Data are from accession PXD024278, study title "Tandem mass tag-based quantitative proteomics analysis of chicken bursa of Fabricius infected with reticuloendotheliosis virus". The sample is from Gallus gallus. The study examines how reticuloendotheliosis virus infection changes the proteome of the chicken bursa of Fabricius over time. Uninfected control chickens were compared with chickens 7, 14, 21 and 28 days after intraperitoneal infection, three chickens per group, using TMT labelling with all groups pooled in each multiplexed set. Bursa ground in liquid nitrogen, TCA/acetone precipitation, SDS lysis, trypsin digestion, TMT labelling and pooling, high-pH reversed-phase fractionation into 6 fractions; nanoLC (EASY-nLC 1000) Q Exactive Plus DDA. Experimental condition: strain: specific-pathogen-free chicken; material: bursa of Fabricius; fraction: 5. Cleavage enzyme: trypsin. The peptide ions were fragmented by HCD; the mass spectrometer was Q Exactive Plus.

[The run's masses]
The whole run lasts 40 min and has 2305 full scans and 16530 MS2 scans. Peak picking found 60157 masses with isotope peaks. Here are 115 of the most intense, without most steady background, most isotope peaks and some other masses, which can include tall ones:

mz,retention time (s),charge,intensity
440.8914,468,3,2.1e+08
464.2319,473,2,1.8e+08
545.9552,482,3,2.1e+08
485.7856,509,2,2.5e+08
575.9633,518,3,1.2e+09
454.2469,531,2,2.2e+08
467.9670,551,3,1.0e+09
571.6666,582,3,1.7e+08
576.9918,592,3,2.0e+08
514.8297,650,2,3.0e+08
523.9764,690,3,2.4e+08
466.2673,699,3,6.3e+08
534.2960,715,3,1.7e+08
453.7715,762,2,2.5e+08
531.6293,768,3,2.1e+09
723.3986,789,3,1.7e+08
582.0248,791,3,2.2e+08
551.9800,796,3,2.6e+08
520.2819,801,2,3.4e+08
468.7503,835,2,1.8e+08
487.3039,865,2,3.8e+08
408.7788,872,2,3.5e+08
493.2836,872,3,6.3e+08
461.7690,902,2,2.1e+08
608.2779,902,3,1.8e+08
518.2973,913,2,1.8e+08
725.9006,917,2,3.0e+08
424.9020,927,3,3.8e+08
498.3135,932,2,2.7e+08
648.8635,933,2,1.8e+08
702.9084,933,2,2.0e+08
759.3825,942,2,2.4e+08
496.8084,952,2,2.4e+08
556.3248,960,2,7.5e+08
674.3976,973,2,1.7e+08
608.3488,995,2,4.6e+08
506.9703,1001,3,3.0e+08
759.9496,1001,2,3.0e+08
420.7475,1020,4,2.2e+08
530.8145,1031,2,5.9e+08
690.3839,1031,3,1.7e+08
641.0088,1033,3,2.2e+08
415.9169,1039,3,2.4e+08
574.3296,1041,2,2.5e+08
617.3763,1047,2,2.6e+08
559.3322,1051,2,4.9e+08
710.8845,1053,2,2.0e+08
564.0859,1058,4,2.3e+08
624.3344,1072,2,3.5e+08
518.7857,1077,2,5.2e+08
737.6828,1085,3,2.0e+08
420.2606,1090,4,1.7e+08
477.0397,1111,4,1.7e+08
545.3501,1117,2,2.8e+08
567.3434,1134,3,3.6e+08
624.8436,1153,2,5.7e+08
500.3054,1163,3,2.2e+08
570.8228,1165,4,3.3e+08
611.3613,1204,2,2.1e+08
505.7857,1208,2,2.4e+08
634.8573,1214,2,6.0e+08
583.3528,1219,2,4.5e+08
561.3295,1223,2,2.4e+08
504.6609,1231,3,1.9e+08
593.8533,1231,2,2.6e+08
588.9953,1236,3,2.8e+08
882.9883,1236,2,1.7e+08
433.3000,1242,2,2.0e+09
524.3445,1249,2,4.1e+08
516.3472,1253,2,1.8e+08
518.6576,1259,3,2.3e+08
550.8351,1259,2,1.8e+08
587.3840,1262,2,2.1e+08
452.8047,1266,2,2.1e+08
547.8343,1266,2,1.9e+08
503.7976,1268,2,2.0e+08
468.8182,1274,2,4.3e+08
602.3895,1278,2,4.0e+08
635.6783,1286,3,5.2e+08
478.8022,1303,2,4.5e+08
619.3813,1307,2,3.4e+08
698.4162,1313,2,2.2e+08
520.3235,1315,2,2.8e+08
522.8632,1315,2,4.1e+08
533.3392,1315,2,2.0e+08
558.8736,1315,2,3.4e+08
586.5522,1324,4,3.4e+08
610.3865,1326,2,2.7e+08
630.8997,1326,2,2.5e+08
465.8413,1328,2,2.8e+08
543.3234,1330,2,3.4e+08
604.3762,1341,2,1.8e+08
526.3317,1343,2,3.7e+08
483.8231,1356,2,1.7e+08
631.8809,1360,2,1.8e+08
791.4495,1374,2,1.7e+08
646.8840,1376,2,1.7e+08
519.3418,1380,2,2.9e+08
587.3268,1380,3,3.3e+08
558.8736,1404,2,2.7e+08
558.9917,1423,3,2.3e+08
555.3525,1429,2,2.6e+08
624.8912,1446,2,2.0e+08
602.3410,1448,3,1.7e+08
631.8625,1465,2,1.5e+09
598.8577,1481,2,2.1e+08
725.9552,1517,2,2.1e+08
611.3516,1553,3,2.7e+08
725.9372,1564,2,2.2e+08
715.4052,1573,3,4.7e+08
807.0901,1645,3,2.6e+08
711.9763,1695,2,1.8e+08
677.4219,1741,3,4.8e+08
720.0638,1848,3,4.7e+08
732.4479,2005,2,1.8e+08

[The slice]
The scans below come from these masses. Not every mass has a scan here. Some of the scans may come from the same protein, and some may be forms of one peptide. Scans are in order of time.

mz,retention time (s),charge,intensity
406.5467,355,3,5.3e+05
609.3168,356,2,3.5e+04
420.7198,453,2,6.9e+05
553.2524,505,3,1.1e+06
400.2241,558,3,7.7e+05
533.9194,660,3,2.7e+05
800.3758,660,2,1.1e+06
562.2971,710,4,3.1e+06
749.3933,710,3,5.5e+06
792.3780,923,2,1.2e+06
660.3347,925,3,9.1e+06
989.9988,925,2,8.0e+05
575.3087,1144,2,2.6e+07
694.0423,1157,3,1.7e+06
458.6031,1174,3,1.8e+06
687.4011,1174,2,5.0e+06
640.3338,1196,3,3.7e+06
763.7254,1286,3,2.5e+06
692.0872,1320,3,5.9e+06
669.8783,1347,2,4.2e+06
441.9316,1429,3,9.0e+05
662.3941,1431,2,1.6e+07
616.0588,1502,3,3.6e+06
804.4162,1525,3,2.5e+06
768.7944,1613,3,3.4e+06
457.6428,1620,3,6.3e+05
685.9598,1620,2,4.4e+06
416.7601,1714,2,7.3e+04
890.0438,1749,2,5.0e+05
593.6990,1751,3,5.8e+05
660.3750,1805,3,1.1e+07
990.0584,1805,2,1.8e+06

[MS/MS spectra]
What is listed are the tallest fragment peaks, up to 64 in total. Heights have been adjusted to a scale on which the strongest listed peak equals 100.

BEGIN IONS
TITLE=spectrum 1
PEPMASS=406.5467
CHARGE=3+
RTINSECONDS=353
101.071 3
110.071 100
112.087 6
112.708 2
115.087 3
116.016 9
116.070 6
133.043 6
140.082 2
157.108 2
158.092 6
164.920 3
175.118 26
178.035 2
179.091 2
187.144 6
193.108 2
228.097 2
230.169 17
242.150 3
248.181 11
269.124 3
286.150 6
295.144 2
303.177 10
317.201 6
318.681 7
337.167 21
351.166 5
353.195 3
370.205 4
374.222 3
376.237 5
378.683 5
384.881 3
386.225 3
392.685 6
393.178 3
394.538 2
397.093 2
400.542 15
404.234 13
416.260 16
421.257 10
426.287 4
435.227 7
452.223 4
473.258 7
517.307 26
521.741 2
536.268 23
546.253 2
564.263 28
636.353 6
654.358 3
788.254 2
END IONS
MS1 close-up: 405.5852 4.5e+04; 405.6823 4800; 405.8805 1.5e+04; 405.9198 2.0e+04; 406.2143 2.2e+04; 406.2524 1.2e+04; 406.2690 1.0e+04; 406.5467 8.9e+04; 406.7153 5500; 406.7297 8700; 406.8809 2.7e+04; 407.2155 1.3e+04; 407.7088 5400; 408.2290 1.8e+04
Fragment matches: {"y1": 175.118, "y2": 303.177, "y3": 416.260, "y4": 517.307, "b1": 317.201, "b2": 404.234, "b3": 564.263, "b4^2": 351.166, "y1-H2O": 157.108, "y1-NH3": 158.092, "y2-NH3": 286.150, "y5-H2O": 636.353, "y5-H2O^2": 318.681, "b2-H2O": 386.225, "b3-H2O": 546.253, "b5-H2O^2": 392.685, "a2": 376.237, "a3": 536.268, "prec-H2O^3": 400.542, "internal IQ": 242.150, "imm Q": 101.071, "imm H": 110.071, "imm R-NH3": 112.087, "imm C(cam)": 133.043, "cleaved tag": 230.169}
Possible sequences:
  [+229.1629]-SSC[+57.0215]HTIQR [0.99]

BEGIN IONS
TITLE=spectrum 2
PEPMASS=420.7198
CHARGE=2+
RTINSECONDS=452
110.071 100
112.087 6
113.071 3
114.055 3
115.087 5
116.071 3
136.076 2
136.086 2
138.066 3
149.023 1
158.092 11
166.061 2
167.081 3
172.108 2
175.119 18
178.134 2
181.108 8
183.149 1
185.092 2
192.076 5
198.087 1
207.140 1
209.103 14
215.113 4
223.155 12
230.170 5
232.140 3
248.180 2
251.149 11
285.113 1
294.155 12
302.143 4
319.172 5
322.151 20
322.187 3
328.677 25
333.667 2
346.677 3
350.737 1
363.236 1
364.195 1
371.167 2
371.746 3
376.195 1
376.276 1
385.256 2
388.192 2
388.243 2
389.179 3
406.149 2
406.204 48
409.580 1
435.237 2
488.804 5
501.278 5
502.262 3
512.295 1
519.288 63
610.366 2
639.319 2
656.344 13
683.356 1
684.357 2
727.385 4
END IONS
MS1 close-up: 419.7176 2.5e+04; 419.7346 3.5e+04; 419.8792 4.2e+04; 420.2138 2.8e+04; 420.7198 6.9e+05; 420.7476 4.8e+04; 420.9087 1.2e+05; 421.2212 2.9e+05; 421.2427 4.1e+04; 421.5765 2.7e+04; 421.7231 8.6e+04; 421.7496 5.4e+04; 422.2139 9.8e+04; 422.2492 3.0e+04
Fragment matches: {"y1": 175.119, "y2": 232.140, "y3": 319.172, "y4": 406.204, "y5": 519.288, "y6": 656.344, "y6^2": 328.677, "y7": 727.385, "y7^2": 364.195, "b1": 114.055, "b2": 185.092, "b3": 322.151, "b4": 435.237, "b7^2": 333.667, "y1-NH3": 158.092, "y2-NH3": 215.113, "y3-NH3": 302.143, "y4-H2O": 388.192, "y4-NH3": 389.179, "y5-H2O": 501.278, "y5-NH3": 502.262, "y6-NH3": 639.319, "b2-H2O": 167.081, "a3": 294.155, "internal AH-CO": 181.108, "internal AH": 209.103, "internal HL-CO": 223.155, "internal HL": 251.149, "internal AHL": 322.187, "imm H": 110.071, "imm R-NH3": 112.087}
Possible sequences:
  [+42.0106]-AAHLSSGR [0.99]

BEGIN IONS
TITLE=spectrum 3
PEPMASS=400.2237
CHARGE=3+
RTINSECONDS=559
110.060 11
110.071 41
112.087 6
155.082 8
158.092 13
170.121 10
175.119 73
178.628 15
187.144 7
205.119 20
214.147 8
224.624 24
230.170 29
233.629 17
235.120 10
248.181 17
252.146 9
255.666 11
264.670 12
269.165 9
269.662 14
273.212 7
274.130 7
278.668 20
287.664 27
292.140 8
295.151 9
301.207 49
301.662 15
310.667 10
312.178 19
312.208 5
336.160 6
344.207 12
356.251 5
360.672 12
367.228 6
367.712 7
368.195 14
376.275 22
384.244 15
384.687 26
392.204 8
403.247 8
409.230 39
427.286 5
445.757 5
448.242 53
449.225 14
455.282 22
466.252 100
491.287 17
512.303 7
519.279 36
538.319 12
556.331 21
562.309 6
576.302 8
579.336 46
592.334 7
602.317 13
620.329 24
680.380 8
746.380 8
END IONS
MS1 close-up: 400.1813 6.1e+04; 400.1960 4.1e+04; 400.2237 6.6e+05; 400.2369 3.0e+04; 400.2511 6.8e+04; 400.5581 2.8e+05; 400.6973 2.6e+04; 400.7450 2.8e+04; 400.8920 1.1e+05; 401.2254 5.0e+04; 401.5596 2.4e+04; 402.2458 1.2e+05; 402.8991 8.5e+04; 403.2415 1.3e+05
Fragment matches: {"y1": 175.119, "y2": 312.178, "y3": 409.230, "y3^2": 205.119, "y4": 466.252, "y4^2": 233.629, "y5": 579.336, "y6": 680.380, "b1": 301.207, "b2": 448.242, "b3": 519.279, "b4": 620.329, "y1-NH3": 158.092, "y2-NH3": 295.151, "y3-NH3": 392.204, "y4-NH3": 449.225, "y5-NH3": 562.309, "b2-CH4SO": 384.244, "b3-CH4SO": 455.282, "b4-CH4SO": 556.331, "b4-H2O": 602.317, "a1": 273.212, "a3": 491.287, "a4": 592.334, "internal GP": 155.082, "internal PH": 235.120, "internal GPH": 292.140, "imm H": 110.071, "imm R-NH3": 112.087, "cleaved tag": 230.170}
Possible sequences:
  [+229.1629]-AM[+15.9949]ATLGPHR [0.99]

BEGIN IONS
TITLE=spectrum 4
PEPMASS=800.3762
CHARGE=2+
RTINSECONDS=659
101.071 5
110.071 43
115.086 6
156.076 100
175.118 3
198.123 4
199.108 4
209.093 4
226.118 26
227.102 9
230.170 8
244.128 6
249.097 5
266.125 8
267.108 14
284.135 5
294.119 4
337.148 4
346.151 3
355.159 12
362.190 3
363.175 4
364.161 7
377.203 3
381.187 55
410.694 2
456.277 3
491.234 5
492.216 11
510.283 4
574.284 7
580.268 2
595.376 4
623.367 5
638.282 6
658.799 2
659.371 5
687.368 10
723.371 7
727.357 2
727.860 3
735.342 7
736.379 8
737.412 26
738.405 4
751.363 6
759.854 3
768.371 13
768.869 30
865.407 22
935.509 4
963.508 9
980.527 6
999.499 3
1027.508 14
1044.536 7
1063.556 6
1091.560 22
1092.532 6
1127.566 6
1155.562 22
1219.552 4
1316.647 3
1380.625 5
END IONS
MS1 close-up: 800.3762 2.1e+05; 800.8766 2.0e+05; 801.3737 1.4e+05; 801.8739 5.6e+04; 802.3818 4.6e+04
Fragment matches: {"y1": 156.076, "y2": 284.135, "y3": 381.187, "y6": 735.342, "b1": 377.203, "b3": 638.282, "b4": 751.363, "b5": 865.407, "b8": 1219.552, "y2-H2O": 266.125, "y2-NH3": 267.108, "y3-H2O": 363.175, "y3-NH3": 364.161, "y4-H2O": 491.234, "y4-NH3": 492.216, "b3-CH4SO": 574.284, "b4-CH4SO": 687.368, "b7-CH4SO": 1027.508, "b8-CH4SO": 1155.562, "a4": 723.371, "prec-CH4SO^2": 768.371, "internal QP-CO": 198.123, "internal PE-CO": 199.108, "internal PE-H2O": 209.093, "internal QP": 226.118, "internal PE": 227.102, "internal PEQ-H2O": 337.148, "internal PEQ": 355.159, "internal PEQPQ": 580.268, "imm Q": 101.071, "imm H": 110.071, "cleaved tag": 230.170}
Possible sequences:
  [+229.1629]-M[+15.9949]M[+15.9949]NINPEQPQH [0.99]

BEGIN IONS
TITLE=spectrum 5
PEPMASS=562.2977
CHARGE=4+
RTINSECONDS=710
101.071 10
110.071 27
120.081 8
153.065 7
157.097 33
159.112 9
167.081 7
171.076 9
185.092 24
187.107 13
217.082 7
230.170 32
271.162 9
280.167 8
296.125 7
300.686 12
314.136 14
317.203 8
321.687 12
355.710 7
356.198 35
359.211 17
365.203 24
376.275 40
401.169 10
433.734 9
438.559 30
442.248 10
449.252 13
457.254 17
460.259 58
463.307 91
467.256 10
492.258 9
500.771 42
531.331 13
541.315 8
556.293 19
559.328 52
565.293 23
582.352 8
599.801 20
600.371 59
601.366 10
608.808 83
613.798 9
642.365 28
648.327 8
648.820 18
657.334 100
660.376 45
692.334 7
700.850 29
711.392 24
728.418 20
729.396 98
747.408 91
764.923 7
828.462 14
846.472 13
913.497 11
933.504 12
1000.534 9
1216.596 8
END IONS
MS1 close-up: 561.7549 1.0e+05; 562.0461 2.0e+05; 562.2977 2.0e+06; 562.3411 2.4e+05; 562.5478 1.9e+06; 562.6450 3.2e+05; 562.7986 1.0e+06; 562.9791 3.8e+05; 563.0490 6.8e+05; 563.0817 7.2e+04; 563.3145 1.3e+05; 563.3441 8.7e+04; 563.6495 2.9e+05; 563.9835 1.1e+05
Fragment matches: {"y1": 376.275, "y2": 463.307, "y3": 600.371, "y3^2": 300.686, "y4": 728.418, "y6": 913.497, "y6^2": 457.254, "y7": 1000.534, "y7^2": 500.771, "y8^2": 565.293, "y9^2": 608.808, "y10^2": 657.334, "y10^3": 438.559, "y11^2": 700.850, "b1": 359.211, "b2": 460.259, "b3": 559.328, "b4": 660.376, "b5": 747.408, "b6": 846.472, "b7": 933.504, "y3-H2O": 582.352, "y4-NH3": 711.392, "y4-H2O^2": 355.710, "y4-NH3^2": 356.198, "y7-NH3^2": 492.258, "y8-H2O^2": 556.293, "y9-H2O^2": 599.801, "y10-H2O^2": 648.327, "y10-NH3^2": 648.820, "y11-NH3^2": 692.334, "b2-H2O": 442.248, "b3-H2O": 541.315, "b4-H2O": 642.365, "b5-H2O": 729.396, "b6-H2O": 828.462, "a3": 531.331, "internal SP-CO": 157.097, "internal SV-CO": 159.112, "internal SP-H2O": 167.081, "internal SP": 185.092, "internal SV": 187.107, "internal SE": 217.082, "internal PSE-H2O": 296.125, "internal PSE": 314.136, "internal SPSE": 401.169, "imm Q": 101.071, "imm H": 110.071, "cleaved tag": 230.170}
Possible sequences:
  [+229.1629]-ETVTSVSPSESGQQHSK[+229.1629] [0.99]

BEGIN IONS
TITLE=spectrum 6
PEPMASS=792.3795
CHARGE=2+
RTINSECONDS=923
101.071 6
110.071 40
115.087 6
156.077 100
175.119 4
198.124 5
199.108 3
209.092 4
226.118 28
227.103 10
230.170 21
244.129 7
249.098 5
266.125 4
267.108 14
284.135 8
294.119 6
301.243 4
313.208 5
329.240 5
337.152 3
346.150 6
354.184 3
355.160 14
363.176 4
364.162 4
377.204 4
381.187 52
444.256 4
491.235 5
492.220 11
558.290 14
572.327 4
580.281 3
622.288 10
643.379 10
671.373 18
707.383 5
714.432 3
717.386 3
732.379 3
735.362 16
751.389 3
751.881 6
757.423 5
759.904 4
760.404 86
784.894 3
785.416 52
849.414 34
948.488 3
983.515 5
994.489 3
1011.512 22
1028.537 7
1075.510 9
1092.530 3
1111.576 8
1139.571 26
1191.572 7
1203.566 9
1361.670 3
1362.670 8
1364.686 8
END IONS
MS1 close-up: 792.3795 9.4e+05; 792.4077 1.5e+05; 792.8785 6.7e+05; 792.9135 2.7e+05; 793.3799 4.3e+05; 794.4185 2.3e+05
Compared with scan 4, this peptide measures about 15.99 Da lighter. Recurring here: that scan's b1, y1, y2 and y3. Shifted by that mass: that scan's b3 to 622.288, b5 to 849.414, b8 to 1203.566.
Fragment matches: {"y1": 156.077, "y2": 284.135, "y3": 381.187, "b1": 377.204, "b3": 622.288, "b5": 849.414, "b7": 1075.510, "b8": 1203.566, "y2-H2O": 266.125, "y2-NH3": 267.108, "y3-H2O": 363.176, "y3-NH3": 364.162, "y4-H2O": 491.235, "y4-NH3": 492.220, "b3-CH4SO": 558.290, "b4-CH4SO": 671.373, "b5-CH4SO": 785.416, "b7-CH4SO": 1011.512, "b8-CH4SO": 1139.571, "b10-CH4SO": 1364.686, "internal PEQ-H2O": 337.152, "internal PEQ": 355.160, "imm Q": 101.071, "imm H": 110.071, "cleaved tag": 230.170}
Possible sequences:
  [+229.1629]-M[+15.9949]MNINPEQPQH [0.95]

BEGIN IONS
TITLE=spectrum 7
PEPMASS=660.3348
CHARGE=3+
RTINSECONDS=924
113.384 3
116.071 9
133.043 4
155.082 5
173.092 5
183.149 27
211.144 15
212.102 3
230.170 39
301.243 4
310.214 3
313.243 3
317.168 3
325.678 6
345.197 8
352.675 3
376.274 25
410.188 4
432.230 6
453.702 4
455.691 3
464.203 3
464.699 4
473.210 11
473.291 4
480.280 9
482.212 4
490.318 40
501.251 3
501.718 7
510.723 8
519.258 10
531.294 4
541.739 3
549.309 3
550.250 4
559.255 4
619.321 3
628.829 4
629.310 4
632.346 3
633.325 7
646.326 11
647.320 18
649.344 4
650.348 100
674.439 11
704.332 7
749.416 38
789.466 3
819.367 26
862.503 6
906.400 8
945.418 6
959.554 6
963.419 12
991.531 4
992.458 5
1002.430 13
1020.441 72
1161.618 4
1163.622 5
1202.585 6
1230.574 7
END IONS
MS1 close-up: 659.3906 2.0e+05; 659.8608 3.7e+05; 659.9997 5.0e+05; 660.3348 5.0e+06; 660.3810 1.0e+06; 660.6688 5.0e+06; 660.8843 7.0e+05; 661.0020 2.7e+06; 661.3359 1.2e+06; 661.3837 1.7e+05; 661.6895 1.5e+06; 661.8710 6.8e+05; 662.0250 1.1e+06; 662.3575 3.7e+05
Fragment matches: {"y1": 376.274, "y2": 490.318, "y3": 650.348, "y3^2": 325.678, "y4": 749.416, "y5": 862.503, "y6": 959.554, "y6^2": 480.280, "b1": 345.197, "b2": 432.230, "b3": 519.258, "b4": 647.320, "b5": 704.332, "b6": 819.367, "b7": 906.400, "b8": 963.419, "b9": 1020.441, "b11": 1230.574, "y2-NH3": 473.291, "y3-NH3": 633.325, "y3-NH3^2": 317.168, "b3-H2O": 501.251, "b4-H2O": 629.310, "b8-H2O": 945.418, "b9-H2O": 1002.430, "a4": 619.321, "a11": 1202.585, "internal GP": 155.082, "internal PL-CO": 183.149, "internal PL": 211.144, "internal GGP": 212.102, "internal PLV": 310.214, "imm C(cam)": 133.043, "cleaved tag": 230.170}
Possible sequences:
  [+229.1629]-DSSQGDSGGPLVC[+57.0215]NK[+229.1629] [0.99]

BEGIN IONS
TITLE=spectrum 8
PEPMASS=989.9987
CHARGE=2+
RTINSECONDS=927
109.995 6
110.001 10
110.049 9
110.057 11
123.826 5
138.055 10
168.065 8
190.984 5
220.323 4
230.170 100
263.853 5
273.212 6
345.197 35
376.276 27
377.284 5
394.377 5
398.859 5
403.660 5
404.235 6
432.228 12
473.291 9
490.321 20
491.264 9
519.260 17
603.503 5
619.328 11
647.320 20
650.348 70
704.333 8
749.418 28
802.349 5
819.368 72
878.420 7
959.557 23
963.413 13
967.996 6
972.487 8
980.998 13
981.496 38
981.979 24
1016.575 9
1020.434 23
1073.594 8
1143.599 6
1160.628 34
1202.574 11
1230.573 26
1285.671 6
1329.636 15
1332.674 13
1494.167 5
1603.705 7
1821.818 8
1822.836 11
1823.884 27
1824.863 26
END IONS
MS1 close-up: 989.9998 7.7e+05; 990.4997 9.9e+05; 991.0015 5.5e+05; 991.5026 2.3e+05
The same neutral mass as scan 7, at another charge and at about the same time. Recurring here: scan 7's b8, b9, b11, y1, y2, y3, y4 and y6.
Fragment matches: {"y1": 376.276, "y2": 490.321, "y3": 650.348, "y4": 749.418, "y6": 959.557, "y7": 1016.575, "y8": 1073.594, "y9": 1160.628, "y11": 1332.674, "b1": 345.197, "b2": 432.228, "b3": 519.260, "b4": 647.320, "b5": 704.333, "b6": 819.368, "b8": 963.413, "b9": 1020.434, "b11": 1230.573, "b12": 1329.636, "b14": 1603.705, "y2-NH3": 473.291, "y9-NH3": 1143.599, "b6-NH3": 802.349, "a2": 404.235, "a3": 491.264, "a4": 619.328, "prec-H2O^2": 980.998, "prec-NH3^2": 981.496, "cleaved tag": 230.170}
Possible sequences:
  [+229.1629]-DSSQGDSGGPLVC[+57.0215]NK[+229.1629] [0.99]

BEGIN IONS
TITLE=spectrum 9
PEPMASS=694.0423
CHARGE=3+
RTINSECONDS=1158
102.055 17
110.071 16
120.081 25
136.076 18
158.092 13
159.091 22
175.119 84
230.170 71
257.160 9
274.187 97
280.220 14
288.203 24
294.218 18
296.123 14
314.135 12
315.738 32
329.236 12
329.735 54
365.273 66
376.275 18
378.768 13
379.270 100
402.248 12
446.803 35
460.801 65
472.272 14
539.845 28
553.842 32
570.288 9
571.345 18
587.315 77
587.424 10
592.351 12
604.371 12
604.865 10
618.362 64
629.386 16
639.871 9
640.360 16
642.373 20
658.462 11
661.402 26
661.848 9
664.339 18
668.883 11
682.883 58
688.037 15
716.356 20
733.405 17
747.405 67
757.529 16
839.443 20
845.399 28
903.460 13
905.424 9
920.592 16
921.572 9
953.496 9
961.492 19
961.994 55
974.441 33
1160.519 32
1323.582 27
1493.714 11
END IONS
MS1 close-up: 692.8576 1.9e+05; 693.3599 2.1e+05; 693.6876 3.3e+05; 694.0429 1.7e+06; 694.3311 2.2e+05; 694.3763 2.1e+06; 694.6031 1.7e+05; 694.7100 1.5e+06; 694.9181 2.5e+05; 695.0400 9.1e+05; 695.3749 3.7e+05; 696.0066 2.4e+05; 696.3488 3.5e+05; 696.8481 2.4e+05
Fragment matches: {"y1": 175.119, "y2": 274.187, "y5": 587.315, "y6": 716.356, "y7": 845.399, "y8": 974.441, "y9": 1160.519, "y10": 1323.582, "b1": 587.424, "b1^2": 294.218, "b2": 658.462, "b2^2": 329.735, "b3": 757.529, "b3^2": 379.270, "b4": 920.592, "b4^2": 460.801, "b5^2": 553.842, "b6^2": 618.362, "b7^2": 682.883, "b8^2": 747.405, "b10^2": 839.443, "b12^2": 953.496, "y1-NH3": 158.092, "y2-NH3": 257.160, "y5-NH3": 570.288, "prec-H2O^3": 688.037, "internal EPS-H2O": 296.123, "internal EPS": 314.135, "imm E": 102.055, "imm Y": 136.076, "imm W": 159.091, "cleaved tag": 230.170}
Possible sequences:
  [+229.1629]-K[+229.1629]AVYWEEEPSEVR [0.99]

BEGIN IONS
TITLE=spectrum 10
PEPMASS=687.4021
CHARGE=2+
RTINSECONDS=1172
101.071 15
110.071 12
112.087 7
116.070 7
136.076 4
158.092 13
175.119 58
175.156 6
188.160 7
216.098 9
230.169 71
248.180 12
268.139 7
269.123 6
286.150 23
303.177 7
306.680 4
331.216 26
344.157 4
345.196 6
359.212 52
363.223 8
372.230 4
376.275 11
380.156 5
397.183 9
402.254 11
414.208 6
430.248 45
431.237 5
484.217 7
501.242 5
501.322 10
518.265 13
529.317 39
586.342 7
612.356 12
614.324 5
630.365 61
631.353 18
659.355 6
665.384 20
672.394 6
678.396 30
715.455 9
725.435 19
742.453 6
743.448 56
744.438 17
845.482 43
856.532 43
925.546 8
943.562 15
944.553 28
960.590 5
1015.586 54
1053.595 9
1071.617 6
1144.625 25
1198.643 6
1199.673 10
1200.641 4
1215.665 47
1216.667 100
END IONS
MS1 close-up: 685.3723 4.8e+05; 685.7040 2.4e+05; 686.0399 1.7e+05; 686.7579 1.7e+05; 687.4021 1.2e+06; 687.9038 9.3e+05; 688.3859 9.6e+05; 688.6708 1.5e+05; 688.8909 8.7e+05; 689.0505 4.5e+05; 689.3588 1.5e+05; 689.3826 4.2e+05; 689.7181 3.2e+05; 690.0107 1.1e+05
Fragment matches: {"y1": 175.119, "y2": 303.177, "y3": 431.237, "y4": 518.265, "y5": 631.353, "y6": 744.438, "y7": 845.482, "y8": 944.553, "y9": 1015.586, "b1": 359.212, "b2": 430.248, "b3": 529.317, "b4": 630.365, "b5": 743.448, "b6": 856.532, "b7": 943.562, "b8": 1071.617, "b9": 1199.673, "y1-NH3": 158.092, "y2-NH3": 286.150, "y3-NH3": 414.208, "y4-NH3": 501.242, "y5-NH3": 614.324, "b4-H2O": 612.356, "b5-H2O": 725.435, "b7-H2O": 925.546, "a1": 331.216, "a2": 402.254, "a3": 501.322, "a5": 715.455, "prec-H2O^2": 678.396, "internal SQ": 216.098, "internal SQQ": 344.157, "imm Q": 101.071, "imm R-NH3": 112.087, "cleaved tag": 230.169}
Possible sequences:
  [+229.1629]-EAVTILSQQR [0.99]

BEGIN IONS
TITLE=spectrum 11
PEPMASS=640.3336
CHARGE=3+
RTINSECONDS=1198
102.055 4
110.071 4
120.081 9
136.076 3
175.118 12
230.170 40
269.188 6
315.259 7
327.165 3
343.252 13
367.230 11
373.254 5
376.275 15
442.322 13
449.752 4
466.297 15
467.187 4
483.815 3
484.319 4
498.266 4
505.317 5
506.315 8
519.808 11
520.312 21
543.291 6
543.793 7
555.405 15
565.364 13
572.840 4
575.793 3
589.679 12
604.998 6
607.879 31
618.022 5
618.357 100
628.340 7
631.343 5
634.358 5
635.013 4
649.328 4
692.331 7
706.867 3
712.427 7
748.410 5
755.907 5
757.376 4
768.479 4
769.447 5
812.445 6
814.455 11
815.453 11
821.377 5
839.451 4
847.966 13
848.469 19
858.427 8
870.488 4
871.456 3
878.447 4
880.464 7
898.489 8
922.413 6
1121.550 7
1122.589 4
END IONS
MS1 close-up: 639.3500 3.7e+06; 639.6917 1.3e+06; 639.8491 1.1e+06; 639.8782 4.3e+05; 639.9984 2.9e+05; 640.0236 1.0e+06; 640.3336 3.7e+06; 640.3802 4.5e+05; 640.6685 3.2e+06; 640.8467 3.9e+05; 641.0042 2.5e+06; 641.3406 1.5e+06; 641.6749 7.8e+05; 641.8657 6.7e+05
Fragment matches: {"y1": 175.118, "y3": 373.254, "y6": 692.331, "y7": 821.377, "y8": 922.413, "b1": 367.230, "b2": 466.297, "b3": 565.364, "b4": 712.427, "b5": 769.447, "b6": 898.489, "b6^2": 449.752, "y6-CH4SO": 628.340, "y7-CH4SO": 757.376, "y8-CH4SO": 858.427, "imm E": 102.055, "imm H": 110.071, "imm F": 120.081, "cleaved tag": 230.170}
Possible sequences:
  [+229.1629]-HVVFGEVTEGM[+15.9949]DVVR [0.99]

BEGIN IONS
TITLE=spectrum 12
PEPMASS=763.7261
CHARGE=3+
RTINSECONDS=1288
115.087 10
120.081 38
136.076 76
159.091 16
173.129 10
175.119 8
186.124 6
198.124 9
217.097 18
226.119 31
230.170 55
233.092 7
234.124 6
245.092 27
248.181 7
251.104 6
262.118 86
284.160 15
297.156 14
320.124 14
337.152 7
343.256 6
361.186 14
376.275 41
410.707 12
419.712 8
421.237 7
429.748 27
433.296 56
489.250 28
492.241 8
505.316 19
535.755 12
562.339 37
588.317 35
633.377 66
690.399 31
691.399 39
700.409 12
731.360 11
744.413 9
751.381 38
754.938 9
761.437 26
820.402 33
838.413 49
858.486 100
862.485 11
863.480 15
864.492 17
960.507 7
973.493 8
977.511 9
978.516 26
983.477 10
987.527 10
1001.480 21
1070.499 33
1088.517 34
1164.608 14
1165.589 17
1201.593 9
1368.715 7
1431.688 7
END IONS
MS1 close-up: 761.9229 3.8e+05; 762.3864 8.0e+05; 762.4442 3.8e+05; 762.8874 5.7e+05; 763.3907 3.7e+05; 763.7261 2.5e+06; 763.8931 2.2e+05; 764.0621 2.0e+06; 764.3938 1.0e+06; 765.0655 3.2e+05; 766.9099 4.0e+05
Fragment matches: {"y1": 376.275, "y2": 433.296, "y3": 562.339, "y4": 633.377, "y5": 761.437, "y6": 858.486, "y6^2": 429.748, "y7": 987.527, "b3": 489.250, "b4": 588.317, "b5": 751.381, "b6": 838.413, "b7": 1001.480, "b8": 1088.517, "b9": 1201.593, "b11": 1431.688, "y5-NH3": 744.413, "y6-NH3^2": 421.237, "b6-H2O": 820.402, "b8-H2O": 1070.499, "internal PQ-CO": 198.124, "internal PQ": 226.119, "internal YS-H2O": 233.092, "internal YS": 251.104, "internal PQA": 297.156, "imm Y": 136.076, "cleaved tag": 230.170}
Possible sequences:
  [+229.1629]-SGDVYSYSITEPQAEGK[+229.1629] [0.99]

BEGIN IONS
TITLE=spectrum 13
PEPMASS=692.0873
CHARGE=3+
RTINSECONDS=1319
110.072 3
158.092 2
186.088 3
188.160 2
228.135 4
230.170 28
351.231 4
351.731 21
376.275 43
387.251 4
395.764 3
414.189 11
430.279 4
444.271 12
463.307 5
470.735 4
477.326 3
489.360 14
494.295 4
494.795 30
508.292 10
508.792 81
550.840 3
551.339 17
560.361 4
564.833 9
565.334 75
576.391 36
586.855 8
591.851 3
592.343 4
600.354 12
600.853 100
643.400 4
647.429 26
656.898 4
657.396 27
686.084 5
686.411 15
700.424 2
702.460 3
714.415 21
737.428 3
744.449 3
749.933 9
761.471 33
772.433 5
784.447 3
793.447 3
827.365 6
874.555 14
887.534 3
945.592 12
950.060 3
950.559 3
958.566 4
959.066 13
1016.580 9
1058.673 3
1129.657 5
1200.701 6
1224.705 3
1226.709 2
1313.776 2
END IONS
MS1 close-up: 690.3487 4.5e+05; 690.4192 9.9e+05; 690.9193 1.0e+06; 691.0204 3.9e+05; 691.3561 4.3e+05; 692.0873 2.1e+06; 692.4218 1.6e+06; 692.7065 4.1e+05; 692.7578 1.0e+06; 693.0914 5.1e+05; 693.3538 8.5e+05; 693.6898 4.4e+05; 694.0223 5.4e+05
Fragment matches: {"y1": 376.275, "y2": 489.360, "y3": 576.391, "y4": 647.429, "y5": 761.471, "y6": 874.555, "y7": 945.592, "y8": 1058.673, "b2": 702.460, "b2^2": 351.731, "b3^2": 387.251, "b4": 887.534, "b4^2": 444.271, "b5": 1016.580, "b5^2": 508.792, "b6": 1129.657, "b6^2": 565.334, "b7": 1200.701, "b7^2": 600.853, "b8": 1313.776, "b8^2": 657.396, "b9^2": 714.415, "b10^2": 749.933, "b11^2": 793.447, "y5-NH3": 744.449, "b7-H2O^2": 591.851, "b7-NH3^2": 592.343, "b11-H2O^2": 784.447, "prec-H2O^3": 686.084, "prec-NH3^3": 686.411, "internal AN-CO": 158.092, "internal AN": 186.088, "internal LN": 228.135, "cleaved tag": 230.170}
Possible sequences:
  [+229.1629]-K[+229.1629]DANELALNASIK[+229.1629] [0.99]

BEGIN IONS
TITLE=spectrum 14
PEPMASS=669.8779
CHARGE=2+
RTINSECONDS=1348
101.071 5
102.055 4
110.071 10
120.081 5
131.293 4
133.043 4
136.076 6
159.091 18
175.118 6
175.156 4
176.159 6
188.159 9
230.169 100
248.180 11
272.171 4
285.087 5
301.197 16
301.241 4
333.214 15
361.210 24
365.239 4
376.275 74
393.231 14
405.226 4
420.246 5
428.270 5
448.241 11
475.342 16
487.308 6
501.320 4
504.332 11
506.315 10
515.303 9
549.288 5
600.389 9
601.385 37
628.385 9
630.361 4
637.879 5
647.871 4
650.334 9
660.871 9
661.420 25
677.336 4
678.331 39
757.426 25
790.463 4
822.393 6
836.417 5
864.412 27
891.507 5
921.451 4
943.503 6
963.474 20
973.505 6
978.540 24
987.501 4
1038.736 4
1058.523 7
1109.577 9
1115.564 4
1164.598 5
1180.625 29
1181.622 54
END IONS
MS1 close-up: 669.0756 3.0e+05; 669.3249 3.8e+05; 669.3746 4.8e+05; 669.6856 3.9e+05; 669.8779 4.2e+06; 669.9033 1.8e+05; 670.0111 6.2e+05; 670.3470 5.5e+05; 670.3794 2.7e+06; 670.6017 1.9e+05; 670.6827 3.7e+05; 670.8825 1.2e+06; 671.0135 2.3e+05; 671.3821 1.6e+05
Fragment matches: {"y1": 376.275, "y2": 475.342, "y3": 661.420, "y4": 790.463, "y5": 891.507, "y6": 978.540, "b1": 361.210, "b2": 448.241, "b3": 549.288, "b4": 678.331, "b5": 864.412, "b6": 963.474, "a1": 333.214, "a2": 420.246, "a4": 650.334, "a5": 836.417, "prec-H2O^2": 660.871, "imm E": 102.055, "imm W": 159.091, "cleaved tag": 230.169}
Possible sequences:
  [+229.1629]-MSTEWVK[+229.1629] [0.99]

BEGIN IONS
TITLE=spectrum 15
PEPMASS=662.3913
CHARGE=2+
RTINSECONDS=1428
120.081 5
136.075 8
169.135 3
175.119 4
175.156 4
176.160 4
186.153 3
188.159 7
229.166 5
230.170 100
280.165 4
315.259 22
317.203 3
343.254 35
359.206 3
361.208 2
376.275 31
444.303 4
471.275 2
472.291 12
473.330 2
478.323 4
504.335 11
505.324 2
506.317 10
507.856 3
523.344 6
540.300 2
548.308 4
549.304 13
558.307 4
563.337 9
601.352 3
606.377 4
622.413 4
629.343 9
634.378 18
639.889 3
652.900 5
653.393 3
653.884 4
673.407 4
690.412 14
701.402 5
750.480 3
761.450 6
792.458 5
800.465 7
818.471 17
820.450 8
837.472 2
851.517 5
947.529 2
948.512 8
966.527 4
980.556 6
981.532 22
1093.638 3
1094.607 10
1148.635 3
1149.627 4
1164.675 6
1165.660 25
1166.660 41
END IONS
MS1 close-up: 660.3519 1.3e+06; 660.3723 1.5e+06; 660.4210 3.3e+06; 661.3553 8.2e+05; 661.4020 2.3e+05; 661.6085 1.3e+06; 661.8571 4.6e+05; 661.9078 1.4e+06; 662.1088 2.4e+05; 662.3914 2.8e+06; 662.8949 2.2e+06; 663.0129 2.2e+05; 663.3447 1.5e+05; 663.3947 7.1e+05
Fragment matches: {"y1": 376.275, "y2": 504.335, "y3": 690.412, "y4": 761.450, "y5": 818.471, "y6": 981.532, "b1": 343.254, "b2": 506.317, "b3": 563.337, "b4": 634.378, "b5": 820.450, "b6": 948.512, "a1": 315.259, "a2": 478.323, "a4": 606.377, "a5": 792.458, "prec-H2O^2": 653.393, "prec-NH3^2": 653.884, "imm Y": 136.075, "cleaved tag": 230.170}
Possible sequences:
  [+229.1629]-LYGAWQK[+229.1629] [0.85]

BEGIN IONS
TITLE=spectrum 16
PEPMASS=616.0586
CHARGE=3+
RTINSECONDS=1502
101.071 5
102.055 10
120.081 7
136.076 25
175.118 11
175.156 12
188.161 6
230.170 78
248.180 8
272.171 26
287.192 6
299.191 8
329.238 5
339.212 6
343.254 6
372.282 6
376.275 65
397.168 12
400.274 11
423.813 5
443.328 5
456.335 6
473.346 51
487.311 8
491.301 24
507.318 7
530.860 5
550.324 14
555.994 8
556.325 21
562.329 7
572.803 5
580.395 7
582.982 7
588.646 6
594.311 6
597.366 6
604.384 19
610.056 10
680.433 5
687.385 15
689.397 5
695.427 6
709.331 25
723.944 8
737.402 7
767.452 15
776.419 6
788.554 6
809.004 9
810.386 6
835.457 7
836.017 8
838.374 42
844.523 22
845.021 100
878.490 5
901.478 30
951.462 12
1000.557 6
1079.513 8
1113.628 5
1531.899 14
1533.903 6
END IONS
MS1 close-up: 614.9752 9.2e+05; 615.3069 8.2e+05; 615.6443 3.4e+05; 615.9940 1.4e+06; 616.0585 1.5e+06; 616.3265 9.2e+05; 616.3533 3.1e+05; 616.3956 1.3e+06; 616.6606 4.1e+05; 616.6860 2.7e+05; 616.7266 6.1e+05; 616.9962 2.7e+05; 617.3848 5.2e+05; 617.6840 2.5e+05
Fragment matches: {"y1": 376.275, "y3^2": 423.813, "y4^2": 473.346, "y5^2": 530.860, "y6^2": 580.395, "y8^2": 680.433, "y9^2": 723.944, "b1": 287.192, "b2": 400.274, "b3": 487.311, "b5": 687.385, "b7": 901.478, "b8": 1000.557, "b9": 1113.628, "a2": 372.282, "prec-H2O^3": 610.056, "imm E": 102.055, "cleaved tag": 230.170}
Possible sequences:
  [+229.1629]-GLSAEVDVLK[+229.1629]K[+229.1629] [0.99]
Apparently also in the isolation window: [+229.1629]-SYNDELQYLDK[+229.1629] [z=3] - y2 491.301, b3 594.311, y3 604.384, b4 709.331, y4 767.452, b5 838.374, b6 951.462, b7 1079.513

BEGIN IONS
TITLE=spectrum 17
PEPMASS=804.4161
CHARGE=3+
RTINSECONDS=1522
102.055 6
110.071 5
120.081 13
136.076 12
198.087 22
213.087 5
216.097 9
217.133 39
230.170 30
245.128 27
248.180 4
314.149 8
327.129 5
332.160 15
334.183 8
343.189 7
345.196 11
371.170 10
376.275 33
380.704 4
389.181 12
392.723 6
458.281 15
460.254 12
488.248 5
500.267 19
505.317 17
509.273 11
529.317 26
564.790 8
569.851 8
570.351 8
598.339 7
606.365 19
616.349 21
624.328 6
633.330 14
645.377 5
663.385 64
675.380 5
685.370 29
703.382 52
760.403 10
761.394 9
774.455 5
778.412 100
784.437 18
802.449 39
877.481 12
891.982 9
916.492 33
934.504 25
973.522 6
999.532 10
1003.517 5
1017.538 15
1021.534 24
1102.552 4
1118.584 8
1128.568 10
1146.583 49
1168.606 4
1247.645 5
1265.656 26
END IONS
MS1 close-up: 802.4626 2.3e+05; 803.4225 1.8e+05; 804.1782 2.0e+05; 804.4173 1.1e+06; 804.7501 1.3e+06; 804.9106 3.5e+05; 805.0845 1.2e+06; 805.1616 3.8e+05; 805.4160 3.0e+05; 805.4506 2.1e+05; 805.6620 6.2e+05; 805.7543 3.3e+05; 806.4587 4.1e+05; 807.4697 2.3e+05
Fragment matches: {"y1": 376.275, "y2": 505.317, "y3": 606.365, "y4": 663.385, "y5": 778.412, "y6": 877.481, "y7": 934.504, "y8": 1021.534, "y9": 1168.606, "y10": 1265.656, "y10^2": 633.330, "b1": 345.196, "b2": 458.281, "b3": 529.317, "b4": 616.349, "b5": 703.382, "b6": 802.449, "b7": 916.492, "b8": 1017.538, "b9": 1146.583, "y4-H2O": 645.377, "y5-H2O": 760.403, "y5-H2O^2": 380.704, "y8-H2O": 1003.517, "y10-H2O": 1247.645, "y10-H2O^2": 624.328, "b4-H2O": 598.339, "b5-H2O": 685.370, "b6-H2O": 784.437, "b8-H2O": 999.532, "b9-H2O": 1128.568, "a6": 774.455, "a9": 1118.584, "internal NT-H2O": 198.087, "internal NT": 216.097, "internal PF-CO": 217.133, "internal PF": 245.128, "internal PFS-H2O": 314.149, "internal PFS": 332.160, "internal PFSG": 389.181, "internal PFSGV": 488.248, "imm E": 102.055, "imm F": 120.081, "cleaved tag": 230.170}
Possible sequences:
  [+229.1629]-DLASSVNTEPFSGVN[+0.9840]GTEK[+229.1629] [0.99]

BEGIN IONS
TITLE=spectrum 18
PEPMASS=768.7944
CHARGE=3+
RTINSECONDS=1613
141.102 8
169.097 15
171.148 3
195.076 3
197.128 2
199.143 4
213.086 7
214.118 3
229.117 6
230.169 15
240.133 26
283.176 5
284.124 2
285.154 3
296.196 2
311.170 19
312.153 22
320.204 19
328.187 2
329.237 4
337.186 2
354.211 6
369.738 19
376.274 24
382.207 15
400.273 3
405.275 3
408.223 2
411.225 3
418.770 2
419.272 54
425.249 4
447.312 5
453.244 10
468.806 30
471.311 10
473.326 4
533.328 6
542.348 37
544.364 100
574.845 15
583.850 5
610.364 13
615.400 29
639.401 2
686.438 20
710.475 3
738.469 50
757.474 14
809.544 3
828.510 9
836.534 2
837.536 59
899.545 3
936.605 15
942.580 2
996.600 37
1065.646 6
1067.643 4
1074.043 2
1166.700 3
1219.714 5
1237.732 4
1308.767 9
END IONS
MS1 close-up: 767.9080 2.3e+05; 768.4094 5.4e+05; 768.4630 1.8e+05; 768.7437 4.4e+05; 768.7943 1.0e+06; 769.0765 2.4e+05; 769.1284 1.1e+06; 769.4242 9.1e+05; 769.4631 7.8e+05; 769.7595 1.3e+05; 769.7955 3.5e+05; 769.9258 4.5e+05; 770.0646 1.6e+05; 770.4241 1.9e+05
Fragment matches: no ion series assigned
Possible sequences: no confident match

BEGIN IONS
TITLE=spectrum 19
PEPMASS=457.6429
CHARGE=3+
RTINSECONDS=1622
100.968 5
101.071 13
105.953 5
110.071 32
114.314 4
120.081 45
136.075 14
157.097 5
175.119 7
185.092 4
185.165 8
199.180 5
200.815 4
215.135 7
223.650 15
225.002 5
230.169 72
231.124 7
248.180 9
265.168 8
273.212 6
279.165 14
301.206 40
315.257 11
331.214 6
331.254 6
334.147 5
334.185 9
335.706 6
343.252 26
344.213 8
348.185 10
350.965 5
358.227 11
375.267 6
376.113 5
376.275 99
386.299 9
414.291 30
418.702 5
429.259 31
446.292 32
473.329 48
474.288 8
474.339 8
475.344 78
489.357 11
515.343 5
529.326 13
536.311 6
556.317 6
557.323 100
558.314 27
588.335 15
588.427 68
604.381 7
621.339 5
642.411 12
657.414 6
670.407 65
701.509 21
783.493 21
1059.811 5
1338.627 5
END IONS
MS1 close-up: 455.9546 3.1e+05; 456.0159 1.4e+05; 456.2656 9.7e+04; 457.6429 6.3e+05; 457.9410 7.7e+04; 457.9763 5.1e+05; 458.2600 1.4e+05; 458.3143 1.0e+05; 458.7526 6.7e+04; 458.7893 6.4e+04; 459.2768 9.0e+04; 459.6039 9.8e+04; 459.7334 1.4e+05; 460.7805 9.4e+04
Fragment matches: {"y1": 376.275, "y2": 475.344, "y3": 588.427, "y4": 701.509, "b1": 301.206, "b3": 557.323, "b4": 670.407, "b5": 783.493, "a1": 273.212, "a3": 529.326, "a4": 642.411, "imm Q": 101.071, "cleaved tag": 230.169}
Possible sequences:
  [+229.1629]-AQQLLLVK[+229.1629] [0.99]

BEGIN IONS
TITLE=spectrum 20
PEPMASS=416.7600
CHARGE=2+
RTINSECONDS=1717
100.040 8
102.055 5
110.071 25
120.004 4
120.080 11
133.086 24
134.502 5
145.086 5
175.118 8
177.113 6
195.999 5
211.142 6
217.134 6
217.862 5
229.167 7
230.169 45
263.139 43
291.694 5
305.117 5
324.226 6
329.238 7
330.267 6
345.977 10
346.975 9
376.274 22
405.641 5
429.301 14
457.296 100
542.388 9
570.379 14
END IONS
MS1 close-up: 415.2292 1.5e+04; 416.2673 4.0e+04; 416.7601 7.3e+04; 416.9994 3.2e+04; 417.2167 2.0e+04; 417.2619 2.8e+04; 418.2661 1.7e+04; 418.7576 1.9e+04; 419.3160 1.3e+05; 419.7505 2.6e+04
Fragment matches: no ion series assigned
Possible sequences: no confident match

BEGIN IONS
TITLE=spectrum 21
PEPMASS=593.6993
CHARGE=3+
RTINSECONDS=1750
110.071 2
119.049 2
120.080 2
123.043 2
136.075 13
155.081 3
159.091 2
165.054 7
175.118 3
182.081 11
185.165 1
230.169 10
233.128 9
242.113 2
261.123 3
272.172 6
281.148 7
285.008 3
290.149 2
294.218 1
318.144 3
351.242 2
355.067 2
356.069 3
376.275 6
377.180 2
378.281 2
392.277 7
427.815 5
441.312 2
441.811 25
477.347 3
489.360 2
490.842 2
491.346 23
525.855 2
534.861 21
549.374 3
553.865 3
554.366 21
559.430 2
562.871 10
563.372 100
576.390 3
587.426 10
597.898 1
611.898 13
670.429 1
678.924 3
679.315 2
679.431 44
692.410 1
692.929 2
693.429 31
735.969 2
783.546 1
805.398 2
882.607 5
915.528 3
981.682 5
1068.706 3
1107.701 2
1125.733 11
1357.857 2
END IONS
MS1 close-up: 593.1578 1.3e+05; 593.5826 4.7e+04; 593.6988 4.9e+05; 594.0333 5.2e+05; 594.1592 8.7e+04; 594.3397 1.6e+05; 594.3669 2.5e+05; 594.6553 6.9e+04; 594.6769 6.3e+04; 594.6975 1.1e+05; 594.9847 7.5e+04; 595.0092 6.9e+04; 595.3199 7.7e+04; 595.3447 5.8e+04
Fragment matches: {"y1": 182.081, "y2": 281.148, "b1": 587.426, "b1^2": 294.218, "b3": 783.546, "b3^2": 392.277, "b4": 882.607, "b4^2": 441.811, "b5": 981.682, "b5^2": 491.346, "b6": 1068.706, "b6^2": 534.861, "b7": 1125.733, "b7^2": 563.372, "b8^2": 611.898, "b9^2": 693.429, "b6-H2O^2": 525.855, "b7-H2O^2": 554.366, "a1": 559.430, "internal GP": 155.081, "internal PY-CO": 233.128, "internal SGP": 242.113, "internal PY": 261.123, "internal GPY": 318.144, "imm Y": 136.075, "cleaved tag": 230.169}
Possible sequences:
  [+229.1629]-K[+229.1629]PVVVSGPYIVY [0.99]

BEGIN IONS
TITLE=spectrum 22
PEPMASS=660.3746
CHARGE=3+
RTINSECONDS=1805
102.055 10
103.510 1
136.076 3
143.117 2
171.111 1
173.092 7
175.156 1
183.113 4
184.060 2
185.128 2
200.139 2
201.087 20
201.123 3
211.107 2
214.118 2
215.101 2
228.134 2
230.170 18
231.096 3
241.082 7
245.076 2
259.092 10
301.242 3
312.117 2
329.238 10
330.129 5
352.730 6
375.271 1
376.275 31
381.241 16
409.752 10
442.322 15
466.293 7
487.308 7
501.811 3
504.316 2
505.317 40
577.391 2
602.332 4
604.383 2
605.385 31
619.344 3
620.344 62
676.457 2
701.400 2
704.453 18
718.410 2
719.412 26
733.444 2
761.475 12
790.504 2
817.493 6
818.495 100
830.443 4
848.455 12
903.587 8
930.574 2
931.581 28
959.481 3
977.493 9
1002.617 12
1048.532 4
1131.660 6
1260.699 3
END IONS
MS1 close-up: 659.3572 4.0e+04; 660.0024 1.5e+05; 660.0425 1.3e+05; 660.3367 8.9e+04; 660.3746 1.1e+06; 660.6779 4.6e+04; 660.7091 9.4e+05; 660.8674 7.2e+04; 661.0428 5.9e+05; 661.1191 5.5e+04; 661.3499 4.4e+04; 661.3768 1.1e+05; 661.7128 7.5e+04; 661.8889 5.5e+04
Fragment matches: {"y1": 376.275, "y2": 505.317, "y3": 620.344, "y4": 719.412, "y5": 848.455, "y6": 977.493, "y7": 1048.532, "b1": 329.238, "b2": 442.322, "b3": 605.385, "b4": 704.453, "b5": 761.475, "b6": 818.495, "b7": 931.581, "b8": 1002.617, "b9": 1131.660, "b10": 1260.699, "y2-H2O": 487.308, "y3-H2O": 602.332, "y4-H2O": 701.400, "y5-H2O": 830.443, "y6-H2O": 959.481, "a1": 301.242, "a3": 577.391, "a4": 676.457, "a6": 790.504, "a7": 903.587, "internal GL-CO": 143.117, "internal GL": 171.111, "internal AE-CO": 173.092, "internal LA": 185.128, "internal AE": 201.087, "internal VGG": 214.118, "internal VD": 215.101, "internal GGL": 228.134, "internal EE-CO": 231.096, "internal EE-H2O": 241.082, "internal DE": 245.076, "internal EE": 259.092, "internal AEE-H2O": 312.117, "internal AEE": 330.129, "imm E": 102.055, "imm Y": 136.076, "cleaved tag": 230.170}
Possible sequences:
  [+229.1629]-VLYVGGLAEEVDEK[+229.1629] [0.99]

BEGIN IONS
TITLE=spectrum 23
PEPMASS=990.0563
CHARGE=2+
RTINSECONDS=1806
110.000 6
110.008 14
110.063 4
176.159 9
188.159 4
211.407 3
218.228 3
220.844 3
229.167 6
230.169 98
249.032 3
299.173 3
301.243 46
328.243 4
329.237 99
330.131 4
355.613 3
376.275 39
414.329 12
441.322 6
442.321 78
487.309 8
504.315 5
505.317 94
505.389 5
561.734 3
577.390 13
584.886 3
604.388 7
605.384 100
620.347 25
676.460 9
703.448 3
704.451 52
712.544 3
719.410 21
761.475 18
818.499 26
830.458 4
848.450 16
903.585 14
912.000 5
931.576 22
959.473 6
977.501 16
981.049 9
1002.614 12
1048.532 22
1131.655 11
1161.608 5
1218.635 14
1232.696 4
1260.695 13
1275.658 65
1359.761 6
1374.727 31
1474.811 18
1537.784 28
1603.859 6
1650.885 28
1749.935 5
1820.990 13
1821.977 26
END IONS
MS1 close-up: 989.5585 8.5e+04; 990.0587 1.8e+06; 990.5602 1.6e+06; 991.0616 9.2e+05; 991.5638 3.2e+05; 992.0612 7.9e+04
The same neutral mass as scan 22, in a different charge state and at about the same time. Recurring here: scan 22's b10, y1, y2, y3, y4, y5, y6 and y7.
Fragment matches: {"y1": 376.275, "y2": 505.317, "y3": 620.347, "y4": 719.410, "y5": 848.450, "y6": 977.501, "y7": 1048.532, "y8": 1161.608, "y9": 1218.635, "y10": 1275.658, "y11": 1374.727, "y12": 1537.784, "y13": 1650.885, "b1": 329.237, "b2": 442.321, "b3": 605.384, "b4": 704.451, "b5": 761.475, "b6": 818.499, "b7": 931.576, "b8": 1002.614, "b9": 1131.655, "b10": 1260.695, "b11": 1359.761, "y2-H2O": 487.309, "a1": 301.243, "a2": 414.329, "a3": 577.390, "a4": 676.460, "a7": 903.585, "prec-H2O^2": 981.049, "internal GGLA": 299.173, "internal AEE": 330.131, "cleaved tag": 230.169}
Possible sequences:
  [+229.1629]-VLYVGGLAEEVDEK[+229.1629] [0.99]

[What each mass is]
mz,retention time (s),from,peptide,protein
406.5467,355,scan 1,[+229.1629]-SSC[+57.0215]HTIQR,CARD11
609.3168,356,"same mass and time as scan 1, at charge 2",[+229.1629]-SSC[+57.0215]HTIQR,CARD11
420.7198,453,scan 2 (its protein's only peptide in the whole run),[+42.0106]-AAHLSSGR,VPS33A (rests on one peptide)
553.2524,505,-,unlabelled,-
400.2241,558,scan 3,[+229.1629]-AM[+15.9949]ATLGPHR,BRMS1L
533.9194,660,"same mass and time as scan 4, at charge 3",[+229.1629]-M[+15.9949]M[+15.9949]NINPEQPQH,SEC23IP
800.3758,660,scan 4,[+229.1629]-M[+15.9949]M[+15.9949]NINPEQPQH,SEC23IP
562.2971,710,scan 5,[+229.1629]-ETVTSVSPSESGQQHSK[+229.1629],SEC23IP
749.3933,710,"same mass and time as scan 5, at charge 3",[+229.1629]-ETVTSVSPSESGQQHSK[+229.1629],SEC23IP
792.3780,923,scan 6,[+229.1629]-M[+15.9949]MNINPEQPQH,SEC23IP
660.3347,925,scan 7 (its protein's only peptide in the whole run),[+229.1629]-DSSQGDSGGPLVC[+57.0215]NK[+229.1629],CTSG (rests on one peptide)
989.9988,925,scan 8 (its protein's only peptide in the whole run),[+229.1629]-DSSQGDSGGPLVC[+57.0215]NK[+229.1629],CTSG (rests on one peptide)
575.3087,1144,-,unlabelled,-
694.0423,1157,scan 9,[+229.1629]-K[+229.1629]AVYWEEEPSEVR,SEC23IP
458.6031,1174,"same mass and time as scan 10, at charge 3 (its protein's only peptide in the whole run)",[+229.1629]-EAVTILSQQR,GOPC (rests on one peptide)
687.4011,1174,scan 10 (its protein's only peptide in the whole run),[+229.1629]-EAVTILSQQR,GOPC (rests on one peptide)
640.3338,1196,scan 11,[+229.1629]-HVVFGEVTEGM[+15.9949]DVVR,PPIE
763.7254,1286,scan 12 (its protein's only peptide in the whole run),[+229.1629]-SGDVYSYSITEPQAEGK[+229.1629],WDR4 (rests on one peptide)
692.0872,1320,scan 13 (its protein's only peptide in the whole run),[+229.1629]-K[+229.1629]DANELALNASIK[+229.1629],DDX21 (rests on one peptide)
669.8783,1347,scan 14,[+229.1629]-MSTEWVK[+229.1629],FH2 domain-containing protein (A0A8V0YTC8)
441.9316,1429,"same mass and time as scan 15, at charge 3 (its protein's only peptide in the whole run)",[+229.1629]-LYGAWQK[+229.1629],FACT complex subunit SPT16 N-terminal lobe domain-containing protein (A0A8V0X009) (rests on one peptide)
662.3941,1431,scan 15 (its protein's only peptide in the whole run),[+229.1629]-LYGAWQK[+229.1629],FACT complex subunit SPT16 N-terminal lobe domain-containing protein (A0A8V0X009) (rests on one peptide)
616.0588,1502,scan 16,[+229.1629]-GLSAEVDVLK[+229.1629]K[+229.1629],FH2 domain-containing protein (A0A8V0YTC8)
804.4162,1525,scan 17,[+229.1629]-DLASSVNTEPFSGVN[+0.9840]GTEK[+229.1629],SEC23IP
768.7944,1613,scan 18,unlabelled,-
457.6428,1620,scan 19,[+229.1629]-AQQLLLVK[+229.1629],CARD11
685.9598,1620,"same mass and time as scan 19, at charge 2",[+229.1629]-AQQLLLVK[+229.1629],CARD11
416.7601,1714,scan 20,unlabelled,-
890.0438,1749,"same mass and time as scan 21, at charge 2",[+229.1629]-K[+229.1629]PVVVSGPYIVY,BRMS1L
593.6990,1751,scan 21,[+229.1629]-K[+229.1629]PVVVSGPYIVY,BRMS1L
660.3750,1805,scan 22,[+229.1629]-VLYVGGLAEEVDEK[+229.1629],PPIE
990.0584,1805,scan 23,[+229.1629]-VLYVGGLAEEVDEK[+229.1629],PPIE

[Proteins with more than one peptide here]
- Scans 1 and 19: 2 peptides of Caspase recruitment domain-containing protein 11 (CARD11, A0A8V0Z051). These scans cover residues 736-743 and 916-923 of its 1229 residues.
- Scans 3 and 21: 2 peptides of Breast cancer metastasis-suppressor 1-like protein (BRMS1L, Q5ZLL9). These scans cover residues 200-211 and 228-236 of its 323 residues.
- Scans 4, 5, 6, 9 and 17: 4 peptides of SEC23-interacting protein (SEC23IP, A0A8V0XG70). These scans cover residues 435-447, 704-722, 847-863 and 1107-1117 of its 1117 residues.
- Scans 11, 22 and 23: 2 peptides of Peptidyl-prolyl cis-trans isomerase E (PPIE, A0A8V0Z3A2). These scans cover residues 7-20 and 262-276 of its 301 residues.
- Scans 14 and 16: 2 peptides of FH2 domain-containing protein (LOC419333, A0A8V0YTC8). These scans cover residues 219-225 and 676-686 of its 779 residues.